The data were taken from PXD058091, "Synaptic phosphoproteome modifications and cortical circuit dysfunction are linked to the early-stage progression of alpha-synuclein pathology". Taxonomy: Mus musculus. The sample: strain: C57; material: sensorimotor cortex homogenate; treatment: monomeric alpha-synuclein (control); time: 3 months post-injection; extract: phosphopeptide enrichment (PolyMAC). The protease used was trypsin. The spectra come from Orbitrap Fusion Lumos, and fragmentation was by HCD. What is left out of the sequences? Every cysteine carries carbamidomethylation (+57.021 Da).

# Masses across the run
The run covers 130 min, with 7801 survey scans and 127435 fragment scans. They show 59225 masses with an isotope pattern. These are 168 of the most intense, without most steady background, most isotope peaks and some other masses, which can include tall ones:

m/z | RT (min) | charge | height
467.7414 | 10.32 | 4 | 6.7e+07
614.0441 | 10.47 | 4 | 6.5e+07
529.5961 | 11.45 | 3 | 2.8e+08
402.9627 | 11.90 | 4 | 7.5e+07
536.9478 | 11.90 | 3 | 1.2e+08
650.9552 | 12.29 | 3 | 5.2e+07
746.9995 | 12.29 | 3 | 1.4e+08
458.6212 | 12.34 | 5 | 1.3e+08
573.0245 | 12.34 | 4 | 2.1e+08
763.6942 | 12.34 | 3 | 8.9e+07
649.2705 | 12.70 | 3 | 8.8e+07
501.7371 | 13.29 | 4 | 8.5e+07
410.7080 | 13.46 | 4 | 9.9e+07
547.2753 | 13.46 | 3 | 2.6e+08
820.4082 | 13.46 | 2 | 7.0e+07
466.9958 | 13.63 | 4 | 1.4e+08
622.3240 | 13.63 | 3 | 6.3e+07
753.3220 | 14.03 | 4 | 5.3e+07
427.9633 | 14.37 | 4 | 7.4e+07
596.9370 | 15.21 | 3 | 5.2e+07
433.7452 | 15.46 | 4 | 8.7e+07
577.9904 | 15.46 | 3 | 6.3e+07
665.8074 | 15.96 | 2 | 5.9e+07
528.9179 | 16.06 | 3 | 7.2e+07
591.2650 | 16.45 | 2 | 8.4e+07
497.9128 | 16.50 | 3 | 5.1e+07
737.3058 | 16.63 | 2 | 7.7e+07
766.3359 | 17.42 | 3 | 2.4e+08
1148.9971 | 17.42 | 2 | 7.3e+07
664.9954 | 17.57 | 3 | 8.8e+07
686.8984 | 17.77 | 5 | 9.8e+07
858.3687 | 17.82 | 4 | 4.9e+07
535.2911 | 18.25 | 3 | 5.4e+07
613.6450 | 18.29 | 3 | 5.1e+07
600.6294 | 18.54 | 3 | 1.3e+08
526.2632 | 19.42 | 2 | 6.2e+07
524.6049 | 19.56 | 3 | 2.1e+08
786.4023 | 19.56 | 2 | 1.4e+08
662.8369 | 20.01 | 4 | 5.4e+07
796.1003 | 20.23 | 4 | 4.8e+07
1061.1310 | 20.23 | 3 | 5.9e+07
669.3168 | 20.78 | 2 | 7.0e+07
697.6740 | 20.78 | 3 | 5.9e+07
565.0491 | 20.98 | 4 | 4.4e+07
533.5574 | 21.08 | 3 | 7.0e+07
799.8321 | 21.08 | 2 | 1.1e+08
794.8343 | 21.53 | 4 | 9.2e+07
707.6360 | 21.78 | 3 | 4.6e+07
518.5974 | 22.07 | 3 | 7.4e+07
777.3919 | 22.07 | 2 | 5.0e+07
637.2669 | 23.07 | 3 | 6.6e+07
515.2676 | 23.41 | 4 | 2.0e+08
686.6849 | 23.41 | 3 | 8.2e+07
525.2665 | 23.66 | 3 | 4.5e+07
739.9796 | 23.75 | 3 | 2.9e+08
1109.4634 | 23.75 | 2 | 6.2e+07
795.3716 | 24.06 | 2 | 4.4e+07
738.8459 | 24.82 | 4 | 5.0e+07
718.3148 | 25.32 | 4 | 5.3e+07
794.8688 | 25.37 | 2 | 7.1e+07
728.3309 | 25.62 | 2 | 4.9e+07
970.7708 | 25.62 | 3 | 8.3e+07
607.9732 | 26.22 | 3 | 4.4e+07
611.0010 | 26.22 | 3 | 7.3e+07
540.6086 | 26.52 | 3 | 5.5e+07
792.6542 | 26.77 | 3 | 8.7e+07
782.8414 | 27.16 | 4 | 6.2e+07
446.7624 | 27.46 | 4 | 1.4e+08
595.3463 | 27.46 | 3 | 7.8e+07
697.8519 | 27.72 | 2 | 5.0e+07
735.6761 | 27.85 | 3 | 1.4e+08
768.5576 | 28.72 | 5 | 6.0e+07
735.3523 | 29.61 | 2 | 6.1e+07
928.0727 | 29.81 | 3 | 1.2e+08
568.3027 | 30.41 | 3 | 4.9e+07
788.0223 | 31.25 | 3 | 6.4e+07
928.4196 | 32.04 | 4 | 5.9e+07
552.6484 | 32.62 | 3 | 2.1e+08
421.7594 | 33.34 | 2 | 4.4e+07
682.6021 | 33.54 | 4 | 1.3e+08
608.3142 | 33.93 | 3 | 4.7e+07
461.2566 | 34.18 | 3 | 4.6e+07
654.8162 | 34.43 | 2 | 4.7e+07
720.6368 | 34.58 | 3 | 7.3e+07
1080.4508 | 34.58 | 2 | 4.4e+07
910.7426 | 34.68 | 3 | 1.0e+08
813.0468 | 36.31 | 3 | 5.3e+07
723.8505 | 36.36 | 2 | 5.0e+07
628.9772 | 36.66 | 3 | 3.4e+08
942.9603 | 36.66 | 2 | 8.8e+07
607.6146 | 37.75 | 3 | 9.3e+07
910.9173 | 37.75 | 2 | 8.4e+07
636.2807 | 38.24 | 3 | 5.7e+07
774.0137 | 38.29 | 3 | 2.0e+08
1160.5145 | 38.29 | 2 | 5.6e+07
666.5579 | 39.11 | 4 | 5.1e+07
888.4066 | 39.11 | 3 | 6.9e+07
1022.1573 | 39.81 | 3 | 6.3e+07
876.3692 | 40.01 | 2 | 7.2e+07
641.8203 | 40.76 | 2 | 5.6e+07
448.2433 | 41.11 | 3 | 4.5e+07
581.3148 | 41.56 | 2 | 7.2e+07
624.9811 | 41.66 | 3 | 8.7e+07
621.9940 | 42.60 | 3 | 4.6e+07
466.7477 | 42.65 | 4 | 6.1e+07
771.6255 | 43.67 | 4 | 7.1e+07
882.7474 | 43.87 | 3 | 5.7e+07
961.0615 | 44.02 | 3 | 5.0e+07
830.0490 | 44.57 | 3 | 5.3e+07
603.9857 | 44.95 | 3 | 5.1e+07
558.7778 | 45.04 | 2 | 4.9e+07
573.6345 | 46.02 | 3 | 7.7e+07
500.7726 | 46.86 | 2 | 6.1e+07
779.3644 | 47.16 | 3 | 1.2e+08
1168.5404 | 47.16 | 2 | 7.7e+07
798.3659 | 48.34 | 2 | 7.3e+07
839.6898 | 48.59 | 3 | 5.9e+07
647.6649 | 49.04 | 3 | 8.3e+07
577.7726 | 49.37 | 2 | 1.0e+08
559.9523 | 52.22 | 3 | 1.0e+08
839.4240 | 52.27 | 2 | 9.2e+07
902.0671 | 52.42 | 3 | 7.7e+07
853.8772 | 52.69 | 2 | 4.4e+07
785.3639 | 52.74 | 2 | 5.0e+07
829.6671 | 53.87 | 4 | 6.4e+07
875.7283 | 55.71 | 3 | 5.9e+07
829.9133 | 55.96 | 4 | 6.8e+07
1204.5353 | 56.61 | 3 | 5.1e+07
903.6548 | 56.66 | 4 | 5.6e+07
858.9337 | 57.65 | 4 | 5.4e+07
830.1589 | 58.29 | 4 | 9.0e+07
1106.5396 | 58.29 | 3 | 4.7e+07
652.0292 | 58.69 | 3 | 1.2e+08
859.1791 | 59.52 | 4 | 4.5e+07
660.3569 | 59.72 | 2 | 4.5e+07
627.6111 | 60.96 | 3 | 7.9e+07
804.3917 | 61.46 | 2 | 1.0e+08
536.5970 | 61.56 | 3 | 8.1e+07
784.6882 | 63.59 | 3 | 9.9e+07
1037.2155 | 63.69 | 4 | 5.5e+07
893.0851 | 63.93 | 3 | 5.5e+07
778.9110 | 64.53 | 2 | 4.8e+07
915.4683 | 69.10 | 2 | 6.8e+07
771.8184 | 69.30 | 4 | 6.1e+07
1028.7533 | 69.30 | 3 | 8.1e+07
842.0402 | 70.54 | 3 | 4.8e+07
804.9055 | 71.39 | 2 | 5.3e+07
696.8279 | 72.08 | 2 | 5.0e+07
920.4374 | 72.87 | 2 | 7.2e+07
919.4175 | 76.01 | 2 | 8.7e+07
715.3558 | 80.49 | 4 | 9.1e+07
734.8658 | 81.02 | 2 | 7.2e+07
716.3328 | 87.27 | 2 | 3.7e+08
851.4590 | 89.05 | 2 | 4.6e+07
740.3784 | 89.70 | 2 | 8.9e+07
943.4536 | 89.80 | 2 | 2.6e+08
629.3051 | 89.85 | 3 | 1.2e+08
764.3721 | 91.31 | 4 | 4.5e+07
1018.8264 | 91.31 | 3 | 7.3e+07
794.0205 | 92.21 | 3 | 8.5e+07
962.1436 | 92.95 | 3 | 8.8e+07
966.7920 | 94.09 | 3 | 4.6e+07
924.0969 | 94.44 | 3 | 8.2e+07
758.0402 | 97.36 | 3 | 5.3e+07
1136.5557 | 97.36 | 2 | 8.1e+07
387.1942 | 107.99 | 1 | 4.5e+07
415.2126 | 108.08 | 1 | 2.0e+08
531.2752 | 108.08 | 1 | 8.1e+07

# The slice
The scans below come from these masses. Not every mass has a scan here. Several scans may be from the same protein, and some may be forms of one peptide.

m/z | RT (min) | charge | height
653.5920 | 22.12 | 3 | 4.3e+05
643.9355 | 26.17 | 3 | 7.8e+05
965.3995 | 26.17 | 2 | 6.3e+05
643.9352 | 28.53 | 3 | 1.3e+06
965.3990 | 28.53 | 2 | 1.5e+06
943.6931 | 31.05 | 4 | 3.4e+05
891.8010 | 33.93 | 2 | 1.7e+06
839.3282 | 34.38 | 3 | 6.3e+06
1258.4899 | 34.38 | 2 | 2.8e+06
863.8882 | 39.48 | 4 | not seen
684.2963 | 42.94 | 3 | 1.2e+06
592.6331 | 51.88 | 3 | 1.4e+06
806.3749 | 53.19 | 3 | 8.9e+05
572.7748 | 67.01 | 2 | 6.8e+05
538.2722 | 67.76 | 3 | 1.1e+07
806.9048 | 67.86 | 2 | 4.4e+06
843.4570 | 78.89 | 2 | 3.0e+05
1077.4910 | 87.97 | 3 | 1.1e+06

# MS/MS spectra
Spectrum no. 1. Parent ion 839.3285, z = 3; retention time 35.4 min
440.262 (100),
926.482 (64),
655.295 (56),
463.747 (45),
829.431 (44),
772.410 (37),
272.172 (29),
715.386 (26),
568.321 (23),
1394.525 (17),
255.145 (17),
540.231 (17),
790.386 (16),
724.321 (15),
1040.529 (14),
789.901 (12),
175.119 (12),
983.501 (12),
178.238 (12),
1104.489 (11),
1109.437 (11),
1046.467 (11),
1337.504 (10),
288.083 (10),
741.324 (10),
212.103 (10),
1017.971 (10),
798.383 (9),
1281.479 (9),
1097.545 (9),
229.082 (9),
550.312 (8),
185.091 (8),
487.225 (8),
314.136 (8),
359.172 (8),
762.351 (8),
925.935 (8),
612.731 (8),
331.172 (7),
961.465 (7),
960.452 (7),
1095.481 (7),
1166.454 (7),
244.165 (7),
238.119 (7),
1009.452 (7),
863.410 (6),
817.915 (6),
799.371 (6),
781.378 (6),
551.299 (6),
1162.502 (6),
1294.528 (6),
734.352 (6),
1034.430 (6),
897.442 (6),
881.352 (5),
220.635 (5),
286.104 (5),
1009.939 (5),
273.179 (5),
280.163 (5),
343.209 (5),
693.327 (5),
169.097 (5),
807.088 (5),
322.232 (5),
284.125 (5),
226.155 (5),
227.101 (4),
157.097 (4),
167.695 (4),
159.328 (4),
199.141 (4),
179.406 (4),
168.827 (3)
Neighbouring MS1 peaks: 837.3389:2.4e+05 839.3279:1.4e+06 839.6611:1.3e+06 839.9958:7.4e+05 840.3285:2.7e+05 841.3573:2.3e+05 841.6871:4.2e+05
Best hit: (ac)-ADGDS(ph)GS(ph)ERGGGGGGGGGPGGFQPAPR
Confidence in the match: very high
From: Transcriptional regulator protein Pur-beta (Purb, O35295)
Fragment ions: 440.262 -> y4, 926.482 -> y9, 463.747 -> y9^2, 829.431 -> y8, 772.410 -> y7, 272.172 -> y2, 715.386 -> y6, 568.321 -> y5, 255.145 -> y2-NH3, 1040.529 -> y11, 175.119 -> y1, 983.501 -> y10, 288.083 -> internal DGD, 212.103 -> internal GGP, 798.383 -> y19^2, 1097.545 -> y12, 229.082 -> b2, 359.172 -> internal PGGF, 925.935 -> y22-H3PO4^2, 551.299 -> y5-NH3, 220.635 -> y4^2, 286.104 -> b3, 343.209 -> y3, 169.097 -> internal PA

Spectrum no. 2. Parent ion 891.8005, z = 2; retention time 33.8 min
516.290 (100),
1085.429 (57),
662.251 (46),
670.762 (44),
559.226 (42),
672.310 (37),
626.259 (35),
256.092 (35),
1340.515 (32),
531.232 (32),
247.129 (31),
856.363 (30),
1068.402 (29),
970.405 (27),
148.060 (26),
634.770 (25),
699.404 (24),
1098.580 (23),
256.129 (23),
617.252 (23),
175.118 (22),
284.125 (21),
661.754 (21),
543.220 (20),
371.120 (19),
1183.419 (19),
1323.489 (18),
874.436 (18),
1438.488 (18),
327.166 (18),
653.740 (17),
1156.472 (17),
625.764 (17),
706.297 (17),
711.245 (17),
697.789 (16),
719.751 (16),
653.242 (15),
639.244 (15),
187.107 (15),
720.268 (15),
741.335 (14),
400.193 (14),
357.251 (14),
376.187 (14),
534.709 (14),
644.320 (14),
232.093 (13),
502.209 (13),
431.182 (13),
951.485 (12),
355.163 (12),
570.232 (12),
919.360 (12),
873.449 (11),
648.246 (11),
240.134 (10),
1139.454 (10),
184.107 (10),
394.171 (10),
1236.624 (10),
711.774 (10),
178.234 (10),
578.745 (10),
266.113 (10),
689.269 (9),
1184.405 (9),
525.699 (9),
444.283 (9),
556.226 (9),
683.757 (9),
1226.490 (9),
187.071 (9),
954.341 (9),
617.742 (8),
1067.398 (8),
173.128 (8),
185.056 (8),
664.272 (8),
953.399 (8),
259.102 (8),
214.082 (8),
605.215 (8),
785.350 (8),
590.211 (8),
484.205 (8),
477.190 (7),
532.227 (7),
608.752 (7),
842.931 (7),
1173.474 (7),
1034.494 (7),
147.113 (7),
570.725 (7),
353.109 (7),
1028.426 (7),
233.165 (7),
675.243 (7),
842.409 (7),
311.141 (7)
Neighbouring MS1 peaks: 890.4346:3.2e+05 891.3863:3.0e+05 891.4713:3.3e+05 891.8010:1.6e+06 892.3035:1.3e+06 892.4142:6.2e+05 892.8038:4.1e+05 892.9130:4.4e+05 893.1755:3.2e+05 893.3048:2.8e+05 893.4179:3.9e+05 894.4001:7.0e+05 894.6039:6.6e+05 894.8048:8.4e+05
Best hit: GSNYHLS(ph)DNDAS(ph)DVE
Confidence in the match: very high
From: Proton myo-inositol cotransporter (Slc2a13, Q3UHK1)
Fragment ions: 1085.429 -> b10-H3PO4, 559.226 -> b5, 672.310 -> b6, 531.232 -> a5, 247.129 -> y2, 856.363 -> b8-H3PO4, 970.405 -> b9-H3PO4, 148.060 -> y1, 617.252 -> y6-H3PO4, 543.220 -> b10-H3PO4^2, 1183.419 -> b10, 1438.488 -> b13-H3PO4, 1156.472 -> b11-H3PO4, 719.751 -> b13-H3PO4^2, 741.335 -> b7-H3PO4, 644.320 -> a6, 502.209 -> y5-H3PO4, 431.182 -> y4-H3PO4, 578.745 -> b11-H3PO4^2, 954.341 -> b8, 259.102 -> b3

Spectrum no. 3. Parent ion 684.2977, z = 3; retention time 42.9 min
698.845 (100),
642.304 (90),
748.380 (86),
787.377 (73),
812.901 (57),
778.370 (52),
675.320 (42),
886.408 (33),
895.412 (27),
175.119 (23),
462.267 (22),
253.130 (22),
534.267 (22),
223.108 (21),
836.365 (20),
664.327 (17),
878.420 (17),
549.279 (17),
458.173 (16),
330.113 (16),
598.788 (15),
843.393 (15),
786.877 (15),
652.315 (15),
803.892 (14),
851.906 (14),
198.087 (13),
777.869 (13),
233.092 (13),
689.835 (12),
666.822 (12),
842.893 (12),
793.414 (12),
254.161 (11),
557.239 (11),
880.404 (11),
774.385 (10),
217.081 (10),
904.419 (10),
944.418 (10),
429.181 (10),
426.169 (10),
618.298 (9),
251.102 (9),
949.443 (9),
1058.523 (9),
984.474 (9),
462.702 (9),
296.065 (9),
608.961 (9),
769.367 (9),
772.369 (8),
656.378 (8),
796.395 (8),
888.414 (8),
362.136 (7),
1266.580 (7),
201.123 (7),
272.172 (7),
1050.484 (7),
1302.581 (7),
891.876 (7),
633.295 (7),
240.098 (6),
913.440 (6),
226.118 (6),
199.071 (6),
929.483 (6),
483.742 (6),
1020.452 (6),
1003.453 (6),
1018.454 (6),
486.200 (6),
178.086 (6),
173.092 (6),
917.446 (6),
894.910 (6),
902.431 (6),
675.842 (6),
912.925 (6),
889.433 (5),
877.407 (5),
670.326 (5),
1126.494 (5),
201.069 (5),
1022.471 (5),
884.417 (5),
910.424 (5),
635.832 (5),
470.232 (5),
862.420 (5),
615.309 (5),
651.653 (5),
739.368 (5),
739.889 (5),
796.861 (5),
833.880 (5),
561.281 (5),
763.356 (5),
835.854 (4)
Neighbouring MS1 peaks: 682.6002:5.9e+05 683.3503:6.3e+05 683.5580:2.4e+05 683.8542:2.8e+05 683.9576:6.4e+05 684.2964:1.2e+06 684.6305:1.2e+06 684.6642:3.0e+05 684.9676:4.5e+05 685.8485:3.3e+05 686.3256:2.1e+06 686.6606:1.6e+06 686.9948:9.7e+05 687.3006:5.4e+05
Best hit: AGS(ph)MEVLSETSSSRPGGYR
Confidence in the match: high
From: Inositol hexakisphosphate and diphosphoinositol-pentakisphosphate kinase 1 (Ppip5k1, A2ARP1)
Fragment ions: 698.845 -> y13^2, 642.304 -> y12^2, 748.380 -> y14^2, 812.901 -> y15^2, 175.119 -> y1, 534.267 -> y10^2, 878.420 -> y16^2, 549.279 -> y5, 458.173 -> b5-H3PO4, 598.788 -> y11^2, 803.892 -> y15-H2O^2, 198.087 -> b3-H3PO4, 689.835 -> y13-H2O^2, 254.161 -> internal RP, 557.239 -> b6-H3PO4, 217.081 -> internal SE, 949.443 -> y9-NH3, 296.065 -> b3, 1266.580 -> y12-NH3, 201.123 -> internal LS, 633.295 -> y12-H2O^2, 199.071 -> internal SE-H2O, 483.742 -> y9^2, 912.925 -> y17-H3PO4^2, 670.326 -> b7-H3PO4, 862.420 -> y8-NH3, 739.368 -> y14-H2O^2

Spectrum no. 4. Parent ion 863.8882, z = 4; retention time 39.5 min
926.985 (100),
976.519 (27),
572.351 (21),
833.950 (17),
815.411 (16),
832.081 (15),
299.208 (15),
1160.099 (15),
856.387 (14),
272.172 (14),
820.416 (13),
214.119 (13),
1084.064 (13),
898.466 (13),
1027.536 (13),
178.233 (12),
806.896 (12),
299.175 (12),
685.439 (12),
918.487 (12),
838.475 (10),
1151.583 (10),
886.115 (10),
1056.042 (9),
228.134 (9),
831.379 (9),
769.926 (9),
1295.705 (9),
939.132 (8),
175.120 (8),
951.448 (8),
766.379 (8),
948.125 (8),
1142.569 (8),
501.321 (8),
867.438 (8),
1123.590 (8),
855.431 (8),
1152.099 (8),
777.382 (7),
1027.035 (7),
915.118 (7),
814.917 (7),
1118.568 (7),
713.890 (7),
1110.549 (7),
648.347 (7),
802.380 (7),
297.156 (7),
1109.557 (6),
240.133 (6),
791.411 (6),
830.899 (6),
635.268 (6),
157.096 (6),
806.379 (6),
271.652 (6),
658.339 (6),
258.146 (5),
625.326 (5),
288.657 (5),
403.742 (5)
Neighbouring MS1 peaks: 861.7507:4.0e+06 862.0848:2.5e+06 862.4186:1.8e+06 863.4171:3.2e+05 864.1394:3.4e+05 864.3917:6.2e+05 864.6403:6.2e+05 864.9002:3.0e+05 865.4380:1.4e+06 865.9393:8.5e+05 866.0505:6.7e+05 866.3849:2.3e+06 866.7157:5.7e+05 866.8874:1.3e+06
Best hit: VGGLAS(ph)GTGS(ph)ATS(ph)GGTVGEQSRPGAQEQLATKPR
Confidence in the match: very low
Alternative assignments: VGGLASGT(ph)GS(ph)ATS(ph)GGTVGEQSRPGAQEQLATKPR (very low); VGGLAS(ph)GTGSAT(ph)S(ph)GGTVGEQSRPGAQEQLATKPR (very low); VGGLASGTGS(ph)AT(ph)S(ph)GGTVGEQSRPGAQEQLATKPR (very low)
The fragments leave the site open.
From: Gap junction gamma-2 protein (Gjc2, Q8BQU6), if the peptide is right
Fragment ions for the leading candidate: 926.985 -> y17^2, 976.519 -> y18^2, 572.351 -> y5, 833.950 -> y15^2, 272.172 -> y2, 214.119 -> b3, 1084.064 -> y21^2, 898.466 -> y16^2, 1027.536 -> y19^2+i, 685.439 -> y6, 918.487 -> y17-NH3^2, 228.134 -> internal GGL, 769.926 -> y14^2, 1295.705 -> y12, 175.120 -> y1, 501.321 -> y4, 1027.035 -> y19^2, 1118.568 -> y22-H3PO4^2, 648.347 -> y12^2, 240.133 -> internal GTV-H2O, 157.096 -> b2, 258.146 -> internal GTV, 625.326 -> b8-H3PO4

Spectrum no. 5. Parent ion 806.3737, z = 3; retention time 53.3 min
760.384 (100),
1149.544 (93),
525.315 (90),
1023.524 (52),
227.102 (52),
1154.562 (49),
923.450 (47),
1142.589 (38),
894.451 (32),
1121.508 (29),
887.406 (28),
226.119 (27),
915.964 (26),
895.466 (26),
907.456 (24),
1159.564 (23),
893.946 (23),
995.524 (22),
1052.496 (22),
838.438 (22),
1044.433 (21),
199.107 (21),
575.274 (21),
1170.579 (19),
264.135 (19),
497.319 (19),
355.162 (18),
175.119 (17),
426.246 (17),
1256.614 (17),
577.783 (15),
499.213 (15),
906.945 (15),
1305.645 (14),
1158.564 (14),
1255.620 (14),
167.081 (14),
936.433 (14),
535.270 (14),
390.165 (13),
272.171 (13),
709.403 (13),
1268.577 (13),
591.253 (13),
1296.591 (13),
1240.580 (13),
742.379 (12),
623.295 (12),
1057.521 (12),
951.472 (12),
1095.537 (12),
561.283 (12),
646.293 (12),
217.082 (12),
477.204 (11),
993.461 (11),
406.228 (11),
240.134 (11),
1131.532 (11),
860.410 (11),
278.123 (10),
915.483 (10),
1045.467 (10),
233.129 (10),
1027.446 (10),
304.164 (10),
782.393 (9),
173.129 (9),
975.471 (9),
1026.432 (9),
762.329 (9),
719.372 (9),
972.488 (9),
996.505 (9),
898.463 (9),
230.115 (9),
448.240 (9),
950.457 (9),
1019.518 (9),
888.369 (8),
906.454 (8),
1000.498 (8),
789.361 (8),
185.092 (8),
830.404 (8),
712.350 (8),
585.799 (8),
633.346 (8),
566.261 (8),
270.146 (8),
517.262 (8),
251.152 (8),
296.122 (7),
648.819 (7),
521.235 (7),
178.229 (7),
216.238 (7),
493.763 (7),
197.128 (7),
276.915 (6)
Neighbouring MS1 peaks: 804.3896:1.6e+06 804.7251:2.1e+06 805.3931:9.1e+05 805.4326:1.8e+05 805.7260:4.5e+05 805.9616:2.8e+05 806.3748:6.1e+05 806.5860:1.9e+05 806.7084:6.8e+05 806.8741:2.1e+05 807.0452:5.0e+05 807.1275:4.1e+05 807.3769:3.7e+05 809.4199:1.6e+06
Best hit: RTVS(ph)VPSEGQFPEYPQEGTTK
Confidence in the match: moderate
Alternative assignments: RT(ph)VSVPSEGQFPEYPQEGTTK (very low)
The fragments leave the site open.
From: RAS protein activator like 2 (Rasal2, E9PW37)
Fragment ions for the leading candidate: 760.384 -> y7, 1149.544 -> y10, 525.315 -> b5-H3PO4, 1023.524 -> b10-H3PO4, 227.102 -> internal PE, 923.450 -> y8, 1121.508 -> b10, 226.119 -> internal PQ, 895.466 -> b9-H3PO4, 1052.496 -> y9, 838.438 -> b8-H3PO4, 199.107 -> internal PE-CO, 575.274 -> y10^2, 1170.579 -> b11-H3PO4, 355.162 -> internal PQE, 426.246 -> b4-H3PO4, 499.213 -> internal PSEGQ, 167.081 -> internal PS-H2O, 936.433 -> b8, 535.270 -> y5, 390.165 -> internal PEY, 709.403 -> b7-H3PO4, 1268.577 -> b11, 1296.591 -> y11, 1240.580 -> a11, 742.379 -> y7-H2O, 623.295 -> b5, 646.293 -> y6-NH3, 217.082 -> internal SE, 406.228 -> y4, 1131.532 -> y10-H2O, 1026.432 -> b18-NH3^2, 448.240 -> b9-H3PO4^2, 789.361 -> b7-H2O, 185.092 -> internal PS, 585.799 -> b11-H3PO4^2, 566.261 -> y10-H2O^2, 517.262 -> y5-H2O, 648.819 -> y11^2, 197.128 -> internal VP

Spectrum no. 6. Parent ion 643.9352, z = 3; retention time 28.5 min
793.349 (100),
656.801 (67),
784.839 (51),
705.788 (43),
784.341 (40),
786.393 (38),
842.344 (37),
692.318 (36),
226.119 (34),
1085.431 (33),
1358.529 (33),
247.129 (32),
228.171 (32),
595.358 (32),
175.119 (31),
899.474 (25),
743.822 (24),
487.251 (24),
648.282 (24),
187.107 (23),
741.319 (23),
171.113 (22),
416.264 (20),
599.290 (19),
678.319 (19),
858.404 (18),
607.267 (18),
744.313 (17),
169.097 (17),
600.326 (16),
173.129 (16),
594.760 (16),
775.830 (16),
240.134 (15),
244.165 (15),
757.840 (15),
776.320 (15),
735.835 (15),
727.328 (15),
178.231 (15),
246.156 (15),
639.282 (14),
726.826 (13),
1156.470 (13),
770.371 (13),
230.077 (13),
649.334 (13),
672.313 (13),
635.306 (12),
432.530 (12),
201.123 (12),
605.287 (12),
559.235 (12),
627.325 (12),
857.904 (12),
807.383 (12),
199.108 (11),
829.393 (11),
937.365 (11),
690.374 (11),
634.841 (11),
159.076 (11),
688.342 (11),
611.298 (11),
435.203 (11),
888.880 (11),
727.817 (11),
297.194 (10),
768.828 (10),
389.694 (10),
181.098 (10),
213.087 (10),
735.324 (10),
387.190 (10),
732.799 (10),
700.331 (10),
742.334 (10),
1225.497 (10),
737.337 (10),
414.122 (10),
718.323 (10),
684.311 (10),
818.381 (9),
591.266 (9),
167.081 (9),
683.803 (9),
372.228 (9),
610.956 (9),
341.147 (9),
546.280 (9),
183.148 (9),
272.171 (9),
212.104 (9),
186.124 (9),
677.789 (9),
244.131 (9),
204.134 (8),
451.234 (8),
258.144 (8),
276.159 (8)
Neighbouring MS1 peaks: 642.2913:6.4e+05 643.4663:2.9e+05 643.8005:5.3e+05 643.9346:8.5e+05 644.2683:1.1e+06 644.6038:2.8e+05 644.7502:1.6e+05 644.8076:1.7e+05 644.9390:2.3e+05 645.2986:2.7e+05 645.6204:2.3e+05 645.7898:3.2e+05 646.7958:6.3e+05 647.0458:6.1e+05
Best hit: VKGSNYHLS(ph)DNDASDVE
Confidence in the match: very high
From: Proton myo-inositol cotransporter (Slc2a13, Q3UHK1)
Fragment ions: 793.349 -> b15-H3PO4^2, 656.801 -> b12-H3PO4^2, 705.788 -> b12^2, 786.393 -> b7, 842.344 -> b15^2, 692.318 -> b13-H3PO4^2, 247.129 -> y2, 228.171 -> b2, 899.474 -> b8, 648.282 -> b11^2, 741.319 -> b13^2, 599.290 -> b11-H3PO4^2, 775.830 -> b14-H2O^2, 776.320 -> b14-NH3^2, 735.835 -> b14-H3PO4^2, 649.334 -> b6, 732.799 -> b13-NH3^2, 372.228 -> b4

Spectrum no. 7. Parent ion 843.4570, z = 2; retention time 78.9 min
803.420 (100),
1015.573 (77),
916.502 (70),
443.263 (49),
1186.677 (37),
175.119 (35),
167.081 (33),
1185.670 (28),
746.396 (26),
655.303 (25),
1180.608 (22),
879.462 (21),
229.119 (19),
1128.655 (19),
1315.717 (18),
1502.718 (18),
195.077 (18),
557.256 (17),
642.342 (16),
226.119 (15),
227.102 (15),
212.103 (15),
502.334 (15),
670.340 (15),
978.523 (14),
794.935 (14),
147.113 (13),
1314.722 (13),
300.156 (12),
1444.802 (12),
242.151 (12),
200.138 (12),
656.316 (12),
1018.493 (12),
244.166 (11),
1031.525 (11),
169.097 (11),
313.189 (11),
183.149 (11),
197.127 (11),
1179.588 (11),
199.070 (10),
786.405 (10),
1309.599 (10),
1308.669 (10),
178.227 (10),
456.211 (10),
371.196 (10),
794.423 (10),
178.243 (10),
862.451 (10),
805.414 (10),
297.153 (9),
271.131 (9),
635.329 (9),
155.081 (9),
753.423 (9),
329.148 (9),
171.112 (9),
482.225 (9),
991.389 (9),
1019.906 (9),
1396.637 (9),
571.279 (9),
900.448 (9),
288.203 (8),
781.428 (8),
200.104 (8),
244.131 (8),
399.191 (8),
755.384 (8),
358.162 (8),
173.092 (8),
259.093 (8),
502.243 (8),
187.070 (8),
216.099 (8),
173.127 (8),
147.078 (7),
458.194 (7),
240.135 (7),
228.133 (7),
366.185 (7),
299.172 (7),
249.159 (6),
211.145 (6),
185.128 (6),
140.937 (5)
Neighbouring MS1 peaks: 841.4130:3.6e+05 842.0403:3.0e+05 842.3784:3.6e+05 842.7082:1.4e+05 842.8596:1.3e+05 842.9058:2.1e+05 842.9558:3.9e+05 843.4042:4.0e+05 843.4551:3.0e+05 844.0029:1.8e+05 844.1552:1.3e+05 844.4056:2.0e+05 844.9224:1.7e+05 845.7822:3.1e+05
Best hit: EAVAEAVRALLCIDR
Confidence in the match: moderate
From: Seryl-aminoacyl-tRNA synthetase 2 (Sars2, A0A140LIM8), if the peptide is right
Fragment ions: 1186.677 -> y10, 175.119 -> y1, 879.462 -> b9-H2O, 1315.717 -> y11, 642.342 -> b12^2, 670.340 -> b7, 300.156 -> b3, 371.196 -> b4, 482.225 -> b5-H2O, 571.279 -> b6, 173.092 -> a2

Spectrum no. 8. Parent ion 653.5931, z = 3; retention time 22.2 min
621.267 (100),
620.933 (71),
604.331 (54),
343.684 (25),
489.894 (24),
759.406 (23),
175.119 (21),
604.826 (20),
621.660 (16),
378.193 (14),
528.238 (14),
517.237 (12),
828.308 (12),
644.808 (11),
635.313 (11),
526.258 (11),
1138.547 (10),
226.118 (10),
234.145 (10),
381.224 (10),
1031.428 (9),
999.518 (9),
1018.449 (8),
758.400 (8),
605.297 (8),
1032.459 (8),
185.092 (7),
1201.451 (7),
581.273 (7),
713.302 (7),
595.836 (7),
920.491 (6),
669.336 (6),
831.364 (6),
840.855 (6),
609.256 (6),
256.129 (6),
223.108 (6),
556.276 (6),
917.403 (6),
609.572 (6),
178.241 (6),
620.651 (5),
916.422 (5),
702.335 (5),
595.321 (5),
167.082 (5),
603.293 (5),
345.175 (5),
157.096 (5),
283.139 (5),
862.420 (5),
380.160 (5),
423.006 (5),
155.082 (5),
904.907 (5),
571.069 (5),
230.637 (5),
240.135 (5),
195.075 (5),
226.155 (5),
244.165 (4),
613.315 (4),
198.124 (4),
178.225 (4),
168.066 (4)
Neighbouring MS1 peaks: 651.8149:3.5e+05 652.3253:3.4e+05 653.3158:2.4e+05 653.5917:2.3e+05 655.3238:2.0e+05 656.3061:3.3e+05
Best hit: YDDYRDYDS(ph)PERER
Confidence in the match: high
From: RNA-binding protein 5 (Rbm5, Q91YE7)
Fragment ions: 621.267 -> parent-H3PO4^3+i, 620.933 -> parent-H3PO4^3, 343.684 -> y5^2, 175.119 -> y1, 378.193 -> y6-H3PO4^2, 517.237 -> y8-H3PO4^2, 828.308 -> b6, 713.302 -> b5, 669.336 -> y5-NH3, 230.637 -> y3^2

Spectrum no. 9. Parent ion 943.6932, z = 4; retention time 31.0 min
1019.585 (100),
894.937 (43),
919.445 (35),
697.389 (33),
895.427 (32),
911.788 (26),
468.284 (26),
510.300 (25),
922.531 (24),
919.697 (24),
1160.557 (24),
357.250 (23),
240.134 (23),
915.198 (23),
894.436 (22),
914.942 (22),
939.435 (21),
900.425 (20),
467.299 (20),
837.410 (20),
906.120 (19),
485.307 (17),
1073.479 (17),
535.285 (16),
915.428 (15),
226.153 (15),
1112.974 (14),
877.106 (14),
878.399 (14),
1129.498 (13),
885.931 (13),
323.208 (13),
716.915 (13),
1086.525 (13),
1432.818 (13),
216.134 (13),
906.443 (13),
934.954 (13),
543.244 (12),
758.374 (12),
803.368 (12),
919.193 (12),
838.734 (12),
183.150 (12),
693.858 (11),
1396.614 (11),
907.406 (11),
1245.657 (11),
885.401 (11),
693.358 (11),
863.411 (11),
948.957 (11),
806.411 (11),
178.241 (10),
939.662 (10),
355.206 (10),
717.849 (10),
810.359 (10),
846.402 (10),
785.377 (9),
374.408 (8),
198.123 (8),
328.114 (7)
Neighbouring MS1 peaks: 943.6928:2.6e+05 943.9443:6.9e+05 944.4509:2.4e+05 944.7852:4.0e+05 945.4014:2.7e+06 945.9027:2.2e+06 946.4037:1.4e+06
Best hit: ESEKSLENETLNKEEDCHS(ph)PTSKPPKPDQPLK
Confidence in the match: high
From: Eukaryotic translation initiation factor 4B (Eif4b, Q8BGD9)
Fragment ions: 1019.585 -> y9, 919.445 -> parent-H3PO4^4+i, 697.389 -> y6, 468.284 -> y4-NH3, 510.300 -> y9^2, 922.531 -> y8, 919.697 -> parent-H3PO4^4+2i, 357.250 -> y3, 939.435 -> parent-NH3^4, 467.299 -> y4-H2O, 485.307 -> y4, 535.285 -> internal PPKPD, 1129.498 -> b10-H2O, 323.208 -> internal KPP, 716.915 -> y13^2, 1086.525 -> y19-H3PO4^2, 1432.818 -> y13, 543.244 -> b5-H2O, 803.368 -> b7, 919.193 -> parent-H3PO4^4, 948.957 -> y16^2, 785.377 -> b7-H2O, 328.114 -> b3-H2O

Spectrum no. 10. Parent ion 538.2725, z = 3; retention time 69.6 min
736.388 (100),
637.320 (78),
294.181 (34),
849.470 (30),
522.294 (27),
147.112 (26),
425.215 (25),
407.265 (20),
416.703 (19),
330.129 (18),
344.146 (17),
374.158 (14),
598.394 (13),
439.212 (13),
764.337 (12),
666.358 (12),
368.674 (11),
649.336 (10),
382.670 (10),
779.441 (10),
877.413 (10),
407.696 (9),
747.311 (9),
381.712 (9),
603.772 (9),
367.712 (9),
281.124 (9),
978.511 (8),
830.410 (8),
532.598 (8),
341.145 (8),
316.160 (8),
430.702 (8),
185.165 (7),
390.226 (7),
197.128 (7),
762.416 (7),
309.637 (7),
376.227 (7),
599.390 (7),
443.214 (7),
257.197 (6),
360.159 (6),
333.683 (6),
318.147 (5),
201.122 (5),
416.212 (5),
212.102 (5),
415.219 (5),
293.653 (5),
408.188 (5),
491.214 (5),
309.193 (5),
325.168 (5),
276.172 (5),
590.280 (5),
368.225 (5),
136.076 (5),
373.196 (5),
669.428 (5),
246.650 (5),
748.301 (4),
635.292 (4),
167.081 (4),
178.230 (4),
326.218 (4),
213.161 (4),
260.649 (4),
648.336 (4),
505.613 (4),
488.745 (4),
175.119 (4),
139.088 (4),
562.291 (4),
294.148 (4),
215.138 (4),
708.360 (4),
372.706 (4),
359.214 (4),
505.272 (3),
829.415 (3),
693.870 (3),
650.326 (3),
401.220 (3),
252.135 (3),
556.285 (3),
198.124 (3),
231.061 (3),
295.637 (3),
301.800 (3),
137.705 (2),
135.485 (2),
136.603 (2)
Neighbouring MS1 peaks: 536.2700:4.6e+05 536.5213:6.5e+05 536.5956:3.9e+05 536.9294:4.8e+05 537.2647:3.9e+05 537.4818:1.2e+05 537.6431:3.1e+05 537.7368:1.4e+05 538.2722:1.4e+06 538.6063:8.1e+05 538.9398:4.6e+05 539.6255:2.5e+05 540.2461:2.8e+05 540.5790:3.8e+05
Best hit: KKS(ph)PNELVDDLFK
Confidence in the match: very high
From: NSFL1 cofactor p47 (Nsfl1c, Q9CZ44)
Fragment ions: 736.388 -> y6, 637.320 -> y5, 294.181 -> y2, 849.470 -> y7, 522.294 -> y4, 147.112 -> y1, 407.265 -> y3, 330.129 -> internal VDD, 344.146 -> internal DDL, 374.158 -> b6-NH3^2, 439.212 -> b7^2, 764.337 -> b6, 666.358 -> b6-H3PO4, 382.670 -> b6^2, 779.441 -> b7-H3PO4, 877.413 -> b7, 747.311 -> b6-NH3, 603.772 -> b10^2, 978.511 -> y8, 532.598 -> parent-NH3^3, 341.145 -> internal PNE, 430.702 -> b7-NH3^2, 185.165 -> internal LV-CO, 390.226 -> b7-H3PO4^2, 309.637 -> b5-NH3^2, 443.214 -> internal LVDD, 257.197 -> b2, 333.683 -> b6-H3PO4^2, 318.147 -> b5^2, 212.102 -> internal PN, 491.214 -> internal DDLF, 276.172 -> y2-H2O, 635.292 -> b5, 326.218 -> b3-H3PO4, 213.161 -> internal LV, 505.613 -> parent-H3PO4^3, 488.745 -> b8^2, 505.272 -> y4-NH3, 693.870 -> y12-H3PO4^2, 231.061 -> internal DD

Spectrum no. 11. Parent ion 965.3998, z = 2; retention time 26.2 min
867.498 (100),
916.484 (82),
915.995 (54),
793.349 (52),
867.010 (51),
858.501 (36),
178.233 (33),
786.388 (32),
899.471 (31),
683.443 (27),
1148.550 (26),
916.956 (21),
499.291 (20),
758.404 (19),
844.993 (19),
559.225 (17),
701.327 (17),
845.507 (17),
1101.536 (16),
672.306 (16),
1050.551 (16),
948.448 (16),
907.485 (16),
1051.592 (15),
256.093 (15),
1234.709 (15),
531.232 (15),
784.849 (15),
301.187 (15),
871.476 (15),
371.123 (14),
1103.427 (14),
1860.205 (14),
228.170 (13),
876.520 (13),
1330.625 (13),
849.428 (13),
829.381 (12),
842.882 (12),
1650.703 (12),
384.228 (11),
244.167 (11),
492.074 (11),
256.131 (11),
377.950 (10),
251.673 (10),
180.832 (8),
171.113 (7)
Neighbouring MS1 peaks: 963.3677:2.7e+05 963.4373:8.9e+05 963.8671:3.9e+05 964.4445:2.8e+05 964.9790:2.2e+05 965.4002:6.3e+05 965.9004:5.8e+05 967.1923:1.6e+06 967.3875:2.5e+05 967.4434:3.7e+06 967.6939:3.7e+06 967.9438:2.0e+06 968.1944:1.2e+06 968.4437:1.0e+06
Same neutral mass as scan 6, at another charge, but 2 min earlier. A modification may sit on another residue here, which would move the fragments between the two sites. Shared peaks include scan 6's b2, b7 and b8.
Best hit: VKGSNYHLSDNDAS(ph)DVE
Confidence in the match: very high
From: Proton myo-inositol cotransporter (Slc2a13, Q3UHK1)
Fragment ions: 793.349 -> b15-H3PO4^2, 786.388 -> b7, 899.471 -> b8, 701.327 -> b13^2, 1101.536 -> b10, 871.476 -> a8, 228.170 -> b2, 1330.625 -> b12, 842.882 -> b16-H3PO4^2

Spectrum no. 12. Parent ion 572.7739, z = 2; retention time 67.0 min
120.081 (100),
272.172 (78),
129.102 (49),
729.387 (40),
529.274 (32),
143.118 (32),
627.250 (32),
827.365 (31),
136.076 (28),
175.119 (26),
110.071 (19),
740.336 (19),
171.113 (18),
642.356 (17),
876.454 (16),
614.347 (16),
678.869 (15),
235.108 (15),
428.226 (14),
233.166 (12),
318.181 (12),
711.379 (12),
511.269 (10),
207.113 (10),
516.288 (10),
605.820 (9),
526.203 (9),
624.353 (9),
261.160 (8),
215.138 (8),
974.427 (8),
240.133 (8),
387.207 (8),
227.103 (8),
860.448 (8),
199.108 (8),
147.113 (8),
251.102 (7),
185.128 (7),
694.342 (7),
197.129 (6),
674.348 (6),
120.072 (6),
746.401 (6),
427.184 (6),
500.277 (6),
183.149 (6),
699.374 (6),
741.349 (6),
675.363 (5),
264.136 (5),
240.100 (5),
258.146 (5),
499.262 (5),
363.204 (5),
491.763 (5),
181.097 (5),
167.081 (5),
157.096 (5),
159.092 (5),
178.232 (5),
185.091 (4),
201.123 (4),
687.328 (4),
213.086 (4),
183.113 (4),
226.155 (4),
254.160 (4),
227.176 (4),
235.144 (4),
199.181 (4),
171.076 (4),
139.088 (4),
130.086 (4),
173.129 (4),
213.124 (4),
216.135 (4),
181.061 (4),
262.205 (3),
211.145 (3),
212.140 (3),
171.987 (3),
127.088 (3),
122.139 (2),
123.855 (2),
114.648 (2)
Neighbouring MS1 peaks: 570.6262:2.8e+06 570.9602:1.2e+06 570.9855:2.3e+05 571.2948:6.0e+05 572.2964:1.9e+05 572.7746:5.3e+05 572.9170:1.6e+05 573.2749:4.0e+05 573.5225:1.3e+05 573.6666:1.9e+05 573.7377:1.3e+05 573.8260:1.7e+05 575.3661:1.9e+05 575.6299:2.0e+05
Best hit: GLFSLTSS(ph)PR
Confidence in the match: high
Alternative assignments: GLFSLTS(ph)SPR (very low)
The fragments leave the site open.
From: Cell adhesion molecule 1 (Cadm1, E0CY16)
Fragment ions for the leading candidate: 120.081 -> imm F, 272.172 -> y2, 729.387 -> y7-H3PO4, 529.274 -> y5-H3PO4, 143.118 -> a2, 627.250 -> y5, 827.365 -> y7, 175.119 -> y1, 740.336 -> y6, 171.113 -> b2, 642.356 -> y6-H3PO4, 876.454 -> y8-H3PO4, 235.108 -> internal FS, 428.226 -> y4-H3PO4, 233.166 -> internal LF-CO, 318.181 -> b3, 207.113 -> internal FS-CO, 526.203 -> y4, 261.160 -> internal LF, 215.138 -> internal LT, 974.427 -> y8, 387.207 -> b4-H2O, 197.129 -> internal LT-H2O, 201.123 -> internal SL, 183.113 -> internal SL-H2O, 254.160 -> y2-H2O, 173.129 -> internal SL-CO

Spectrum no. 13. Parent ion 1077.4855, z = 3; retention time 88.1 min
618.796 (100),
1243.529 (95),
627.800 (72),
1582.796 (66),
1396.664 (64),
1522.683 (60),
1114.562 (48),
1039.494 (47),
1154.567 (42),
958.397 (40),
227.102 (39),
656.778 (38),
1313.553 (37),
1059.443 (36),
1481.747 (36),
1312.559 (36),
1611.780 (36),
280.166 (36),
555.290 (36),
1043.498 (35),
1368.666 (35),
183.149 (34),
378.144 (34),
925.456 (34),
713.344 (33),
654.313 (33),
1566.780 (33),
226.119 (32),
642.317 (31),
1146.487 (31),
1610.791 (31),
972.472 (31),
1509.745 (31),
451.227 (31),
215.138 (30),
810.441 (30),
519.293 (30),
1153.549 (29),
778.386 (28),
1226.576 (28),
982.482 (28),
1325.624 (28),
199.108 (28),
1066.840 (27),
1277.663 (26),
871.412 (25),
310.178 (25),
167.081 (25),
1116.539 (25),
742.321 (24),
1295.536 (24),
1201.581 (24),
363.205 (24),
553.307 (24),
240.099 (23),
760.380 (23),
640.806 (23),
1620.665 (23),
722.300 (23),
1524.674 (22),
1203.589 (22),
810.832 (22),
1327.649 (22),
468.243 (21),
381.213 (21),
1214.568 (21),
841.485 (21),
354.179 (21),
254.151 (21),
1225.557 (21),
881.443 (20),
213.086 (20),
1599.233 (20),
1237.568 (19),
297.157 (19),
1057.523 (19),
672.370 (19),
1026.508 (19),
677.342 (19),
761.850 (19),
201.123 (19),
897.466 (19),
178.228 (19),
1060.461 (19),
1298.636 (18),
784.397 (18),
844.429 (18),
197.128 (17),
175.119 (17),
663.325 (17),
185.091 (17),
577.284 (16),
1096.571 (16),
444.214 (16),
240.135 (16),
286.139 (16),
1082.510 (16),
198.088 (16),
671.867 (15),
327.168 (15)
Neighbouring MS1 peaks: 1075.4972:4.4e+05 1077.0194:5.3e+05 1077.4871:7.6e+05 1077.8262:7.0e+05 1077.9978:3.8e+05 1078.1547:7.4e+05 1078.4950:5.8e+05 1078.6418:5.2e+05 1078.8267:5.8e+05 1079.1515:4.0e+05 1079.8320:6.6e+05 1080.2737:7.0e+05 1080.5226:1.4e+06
Best hit: RPEFFTFGGNTAALTPLS(ph)PSTSENCSAYK
Confidence in the match: high
From: Trafficking protein particle complex 8 (Trappc8, A0A286YCX6)
Fragment ions: 618.796 -> b11-H2O^2, 1243.529 -> y11, 627.800 -> b11^2, 1582.796 -> a15, 1396.664 -> b13, 1522.683 -> y14-H3PO4, 1039.494 -> b9, 958.397 -> y8, 656.778 -> y12-H3PO4^2, 1313.553 -> y12-H3PO4+i, 1059.443 -> y9, 1481.747 -> a14, 1312.559 -> y12-H3PO4, 1368.666 -> a13, 378.144 -> internal PLS(ph), 925.456 -> b7, 654.313 -> b12-H2O^2, 1146.487 -> y10, 1610.791 -> b15, 1509.745 -> b14, 451.227 -> y4-NH3, 1153.549 -> b10, 778.386 -> b6, 982.482 -> b8, 1325.624 -> b12, 310.178 -> y2, 742.321 -> y6, 363.205 -> y3-H2O, 760.380 -> b6-H2O, 1620.665 -> y14, 810.832 -> y14^2, 468.243 -> y4, 381.213 -> y3, 1237.568 -> b11-NH3, 677.342 -> b5, 761.850 -> y14-H3PO4^2, 897.466 -> a7, 663.325 -> b12^2, 577.284 -> b10^2, 286.139 -> internal PST

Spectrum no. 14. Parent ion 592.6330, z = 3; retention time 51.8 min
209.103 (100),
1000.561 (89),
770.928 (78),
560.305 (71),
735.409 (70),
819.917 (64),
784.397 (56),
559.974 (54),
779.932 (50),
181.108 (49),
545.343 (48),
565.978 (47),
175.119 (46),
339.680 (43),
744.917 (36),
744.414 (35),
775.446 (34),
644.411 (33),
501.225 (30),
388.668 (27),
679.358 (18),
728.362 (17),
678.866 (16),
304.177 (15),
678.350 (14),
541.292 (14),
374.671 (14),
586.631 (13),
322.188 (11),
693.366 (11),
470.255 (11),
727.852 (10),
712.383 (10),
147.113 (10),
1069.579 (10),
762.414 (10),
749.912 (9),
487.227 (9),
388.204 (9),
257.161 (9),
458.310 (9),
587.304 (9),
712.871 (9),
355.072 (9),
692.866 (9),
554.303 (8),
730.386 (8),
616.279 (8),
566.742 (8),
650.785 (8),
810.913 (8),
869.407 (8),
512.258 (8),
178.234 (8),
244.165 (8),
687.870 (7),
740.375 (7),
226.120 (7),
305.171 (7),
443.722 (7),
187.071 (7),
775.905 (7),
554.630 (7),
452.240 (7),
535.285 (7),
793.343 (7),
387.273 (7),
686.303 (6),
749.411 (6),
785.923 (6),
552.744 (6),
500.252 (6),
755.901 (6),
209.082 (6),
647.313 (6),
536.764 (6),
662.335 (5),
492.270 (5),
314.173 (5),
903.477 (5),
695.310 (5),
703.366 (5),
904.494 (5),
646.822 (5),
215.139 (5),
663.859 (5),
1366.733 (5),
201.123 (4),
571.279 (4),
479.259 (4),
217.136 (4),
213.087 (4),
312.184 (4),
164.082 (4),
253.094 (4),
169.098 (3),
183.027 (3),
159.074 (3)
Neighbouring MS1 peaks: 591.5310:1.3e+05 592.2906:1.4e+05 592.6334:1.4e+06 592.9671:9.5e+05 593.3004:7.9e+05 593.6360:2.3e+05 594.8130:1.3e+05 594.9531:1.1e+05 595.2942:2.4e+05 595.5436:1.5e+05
Best hit: HAIMRS(ph)PQMVSAIVR
Confidence in the match: very high
From: Catenin beta-1 (Ctnnb1, Q02248)
Fragment ions: 209.103 -> b2, 1000.561 -> y9, 770.928 -> y14-H3PO4^2, 560.305 -> parent-H3PO4^3+i, 735.409 -> y13-H3PO4^2, 819.917 -> y14^2, 784.397 -> y13^2, 559.974 -> parent-H3PO4^3, 181.108 -> a2, 545.343 -> y5, 175.119 -> y1, 339.680 -> b6-H3PO4^2, 775.446 -> y7, 644.411 -> y6, 501.225 -> b8^2, 388.668 -> b6^2, 678.866 -> y12-H3PO4^2, 304.177 -> b3-H2O, 678.350 -> b6-H3PO4, 586.631 -> parent-H2O^3, 322.188 -> b3, 727.852 -> y12^2, 1069.579 -> y10-H3PO4, 388.204 -> b7-H3PO4^2, 257.161 -> y2-NH3, 458.310 -> y4, 616.279 -> b10^2, 566.742 -> b9^2, 650.785 -> b11-H2O^2, 810.913 -> y14-H2O^2, 226.120 -> internal PQ, 305.171 -> b5^2, 452.240 -> b8-H3PO4^2, 387.273 -> y3, 686.303 -> b12-H2O^2, 662.335 -> y11^2, 492.270 -> y9-NH3^2, 695.310 -> b12^2

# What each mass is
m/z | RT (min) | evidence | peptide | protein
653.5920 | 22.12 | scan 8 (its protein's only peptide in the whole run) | YDDYRDYDS(ph)PERER | Rbm5 (rests on one peptide)
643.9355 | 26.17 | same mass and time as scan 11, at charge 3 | VKGSNYHLSDNDAS(ph)DVE | Slc2a13
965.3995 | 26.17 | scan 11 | VKGSNYHLSDNDAS(ph)DVE | Slc2a13
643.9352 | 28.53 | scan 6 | VKGSNYHLS(ph)DNDASDVE | Slc2a13
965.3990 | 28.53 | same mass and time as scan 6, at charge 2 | VKGSNYHLS(ph)DNDASDVE | Slc2a13
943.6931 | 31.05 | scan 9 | ESEKSLENETLNKEEDCHS(ph)PTSKPPKPDQPLK | Eif4b
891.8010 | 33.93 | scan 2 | GSNYHLS(ph)DNDAS(ph)DVE | Slc2a13
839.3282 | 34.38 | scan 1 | (ac)-ADGDS(ph)GS(ph)ERGGGGGGGGGPGGFQPAPR | Purb
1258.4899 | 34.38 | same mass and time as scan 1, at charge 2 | (ac)-ADGDS(ph)GS(ph)ERGGGGGGGGGPGGFQPAPR | Purb
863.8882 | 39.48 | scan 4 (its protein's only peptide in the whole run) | VGGLAS(ph)GTGS(ph)ATS(ph)GGTVGEQSRPGAQEQLATKPR (only a guess) | Gjc2, if the peptide is right (rests on one peptide)
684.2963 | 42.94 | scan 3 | AGS(ph)MEVLSETSSSRPGGYR | Ppip5k1
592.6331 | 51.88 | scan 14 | HAIMRS(ph)PQMVSAIVR | Ctnnb1
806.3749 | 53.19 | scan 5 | RTVS(ph)VPSEGQFPEYPQEGTTK (site uncertain) | Rasal2
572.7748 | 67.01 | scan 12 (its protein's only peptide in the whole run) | GLFSLTSS(ph)PR (site uncertain) | Cadm1 (rests on one peptide)
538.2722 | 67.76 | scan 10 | KKS(ph)PNELVDDLFK | Nsfl1c
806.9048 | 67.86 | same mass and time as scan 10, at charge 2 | KKS(ph)PNELVDDLFK | Nsfl1c
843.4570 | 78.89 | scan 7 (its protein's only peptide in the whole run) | EAVAEAVRALLCIDR (uncertain) | Sars2, if the peptide is right (rests on one peptide)
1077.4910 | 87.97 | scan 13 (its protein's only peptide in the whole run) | RPEFFTFGGNTAALTPLS(ph)PSTSENCSAYK | Trappc8 (rests on one peptide)

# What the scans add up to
- Scans 2, 6 and 11: 2 peptides of Proton myo-inositol cotransporter (Slc2a13, Q3UHK1). These scans cover residues 621-637 of its 637 residues.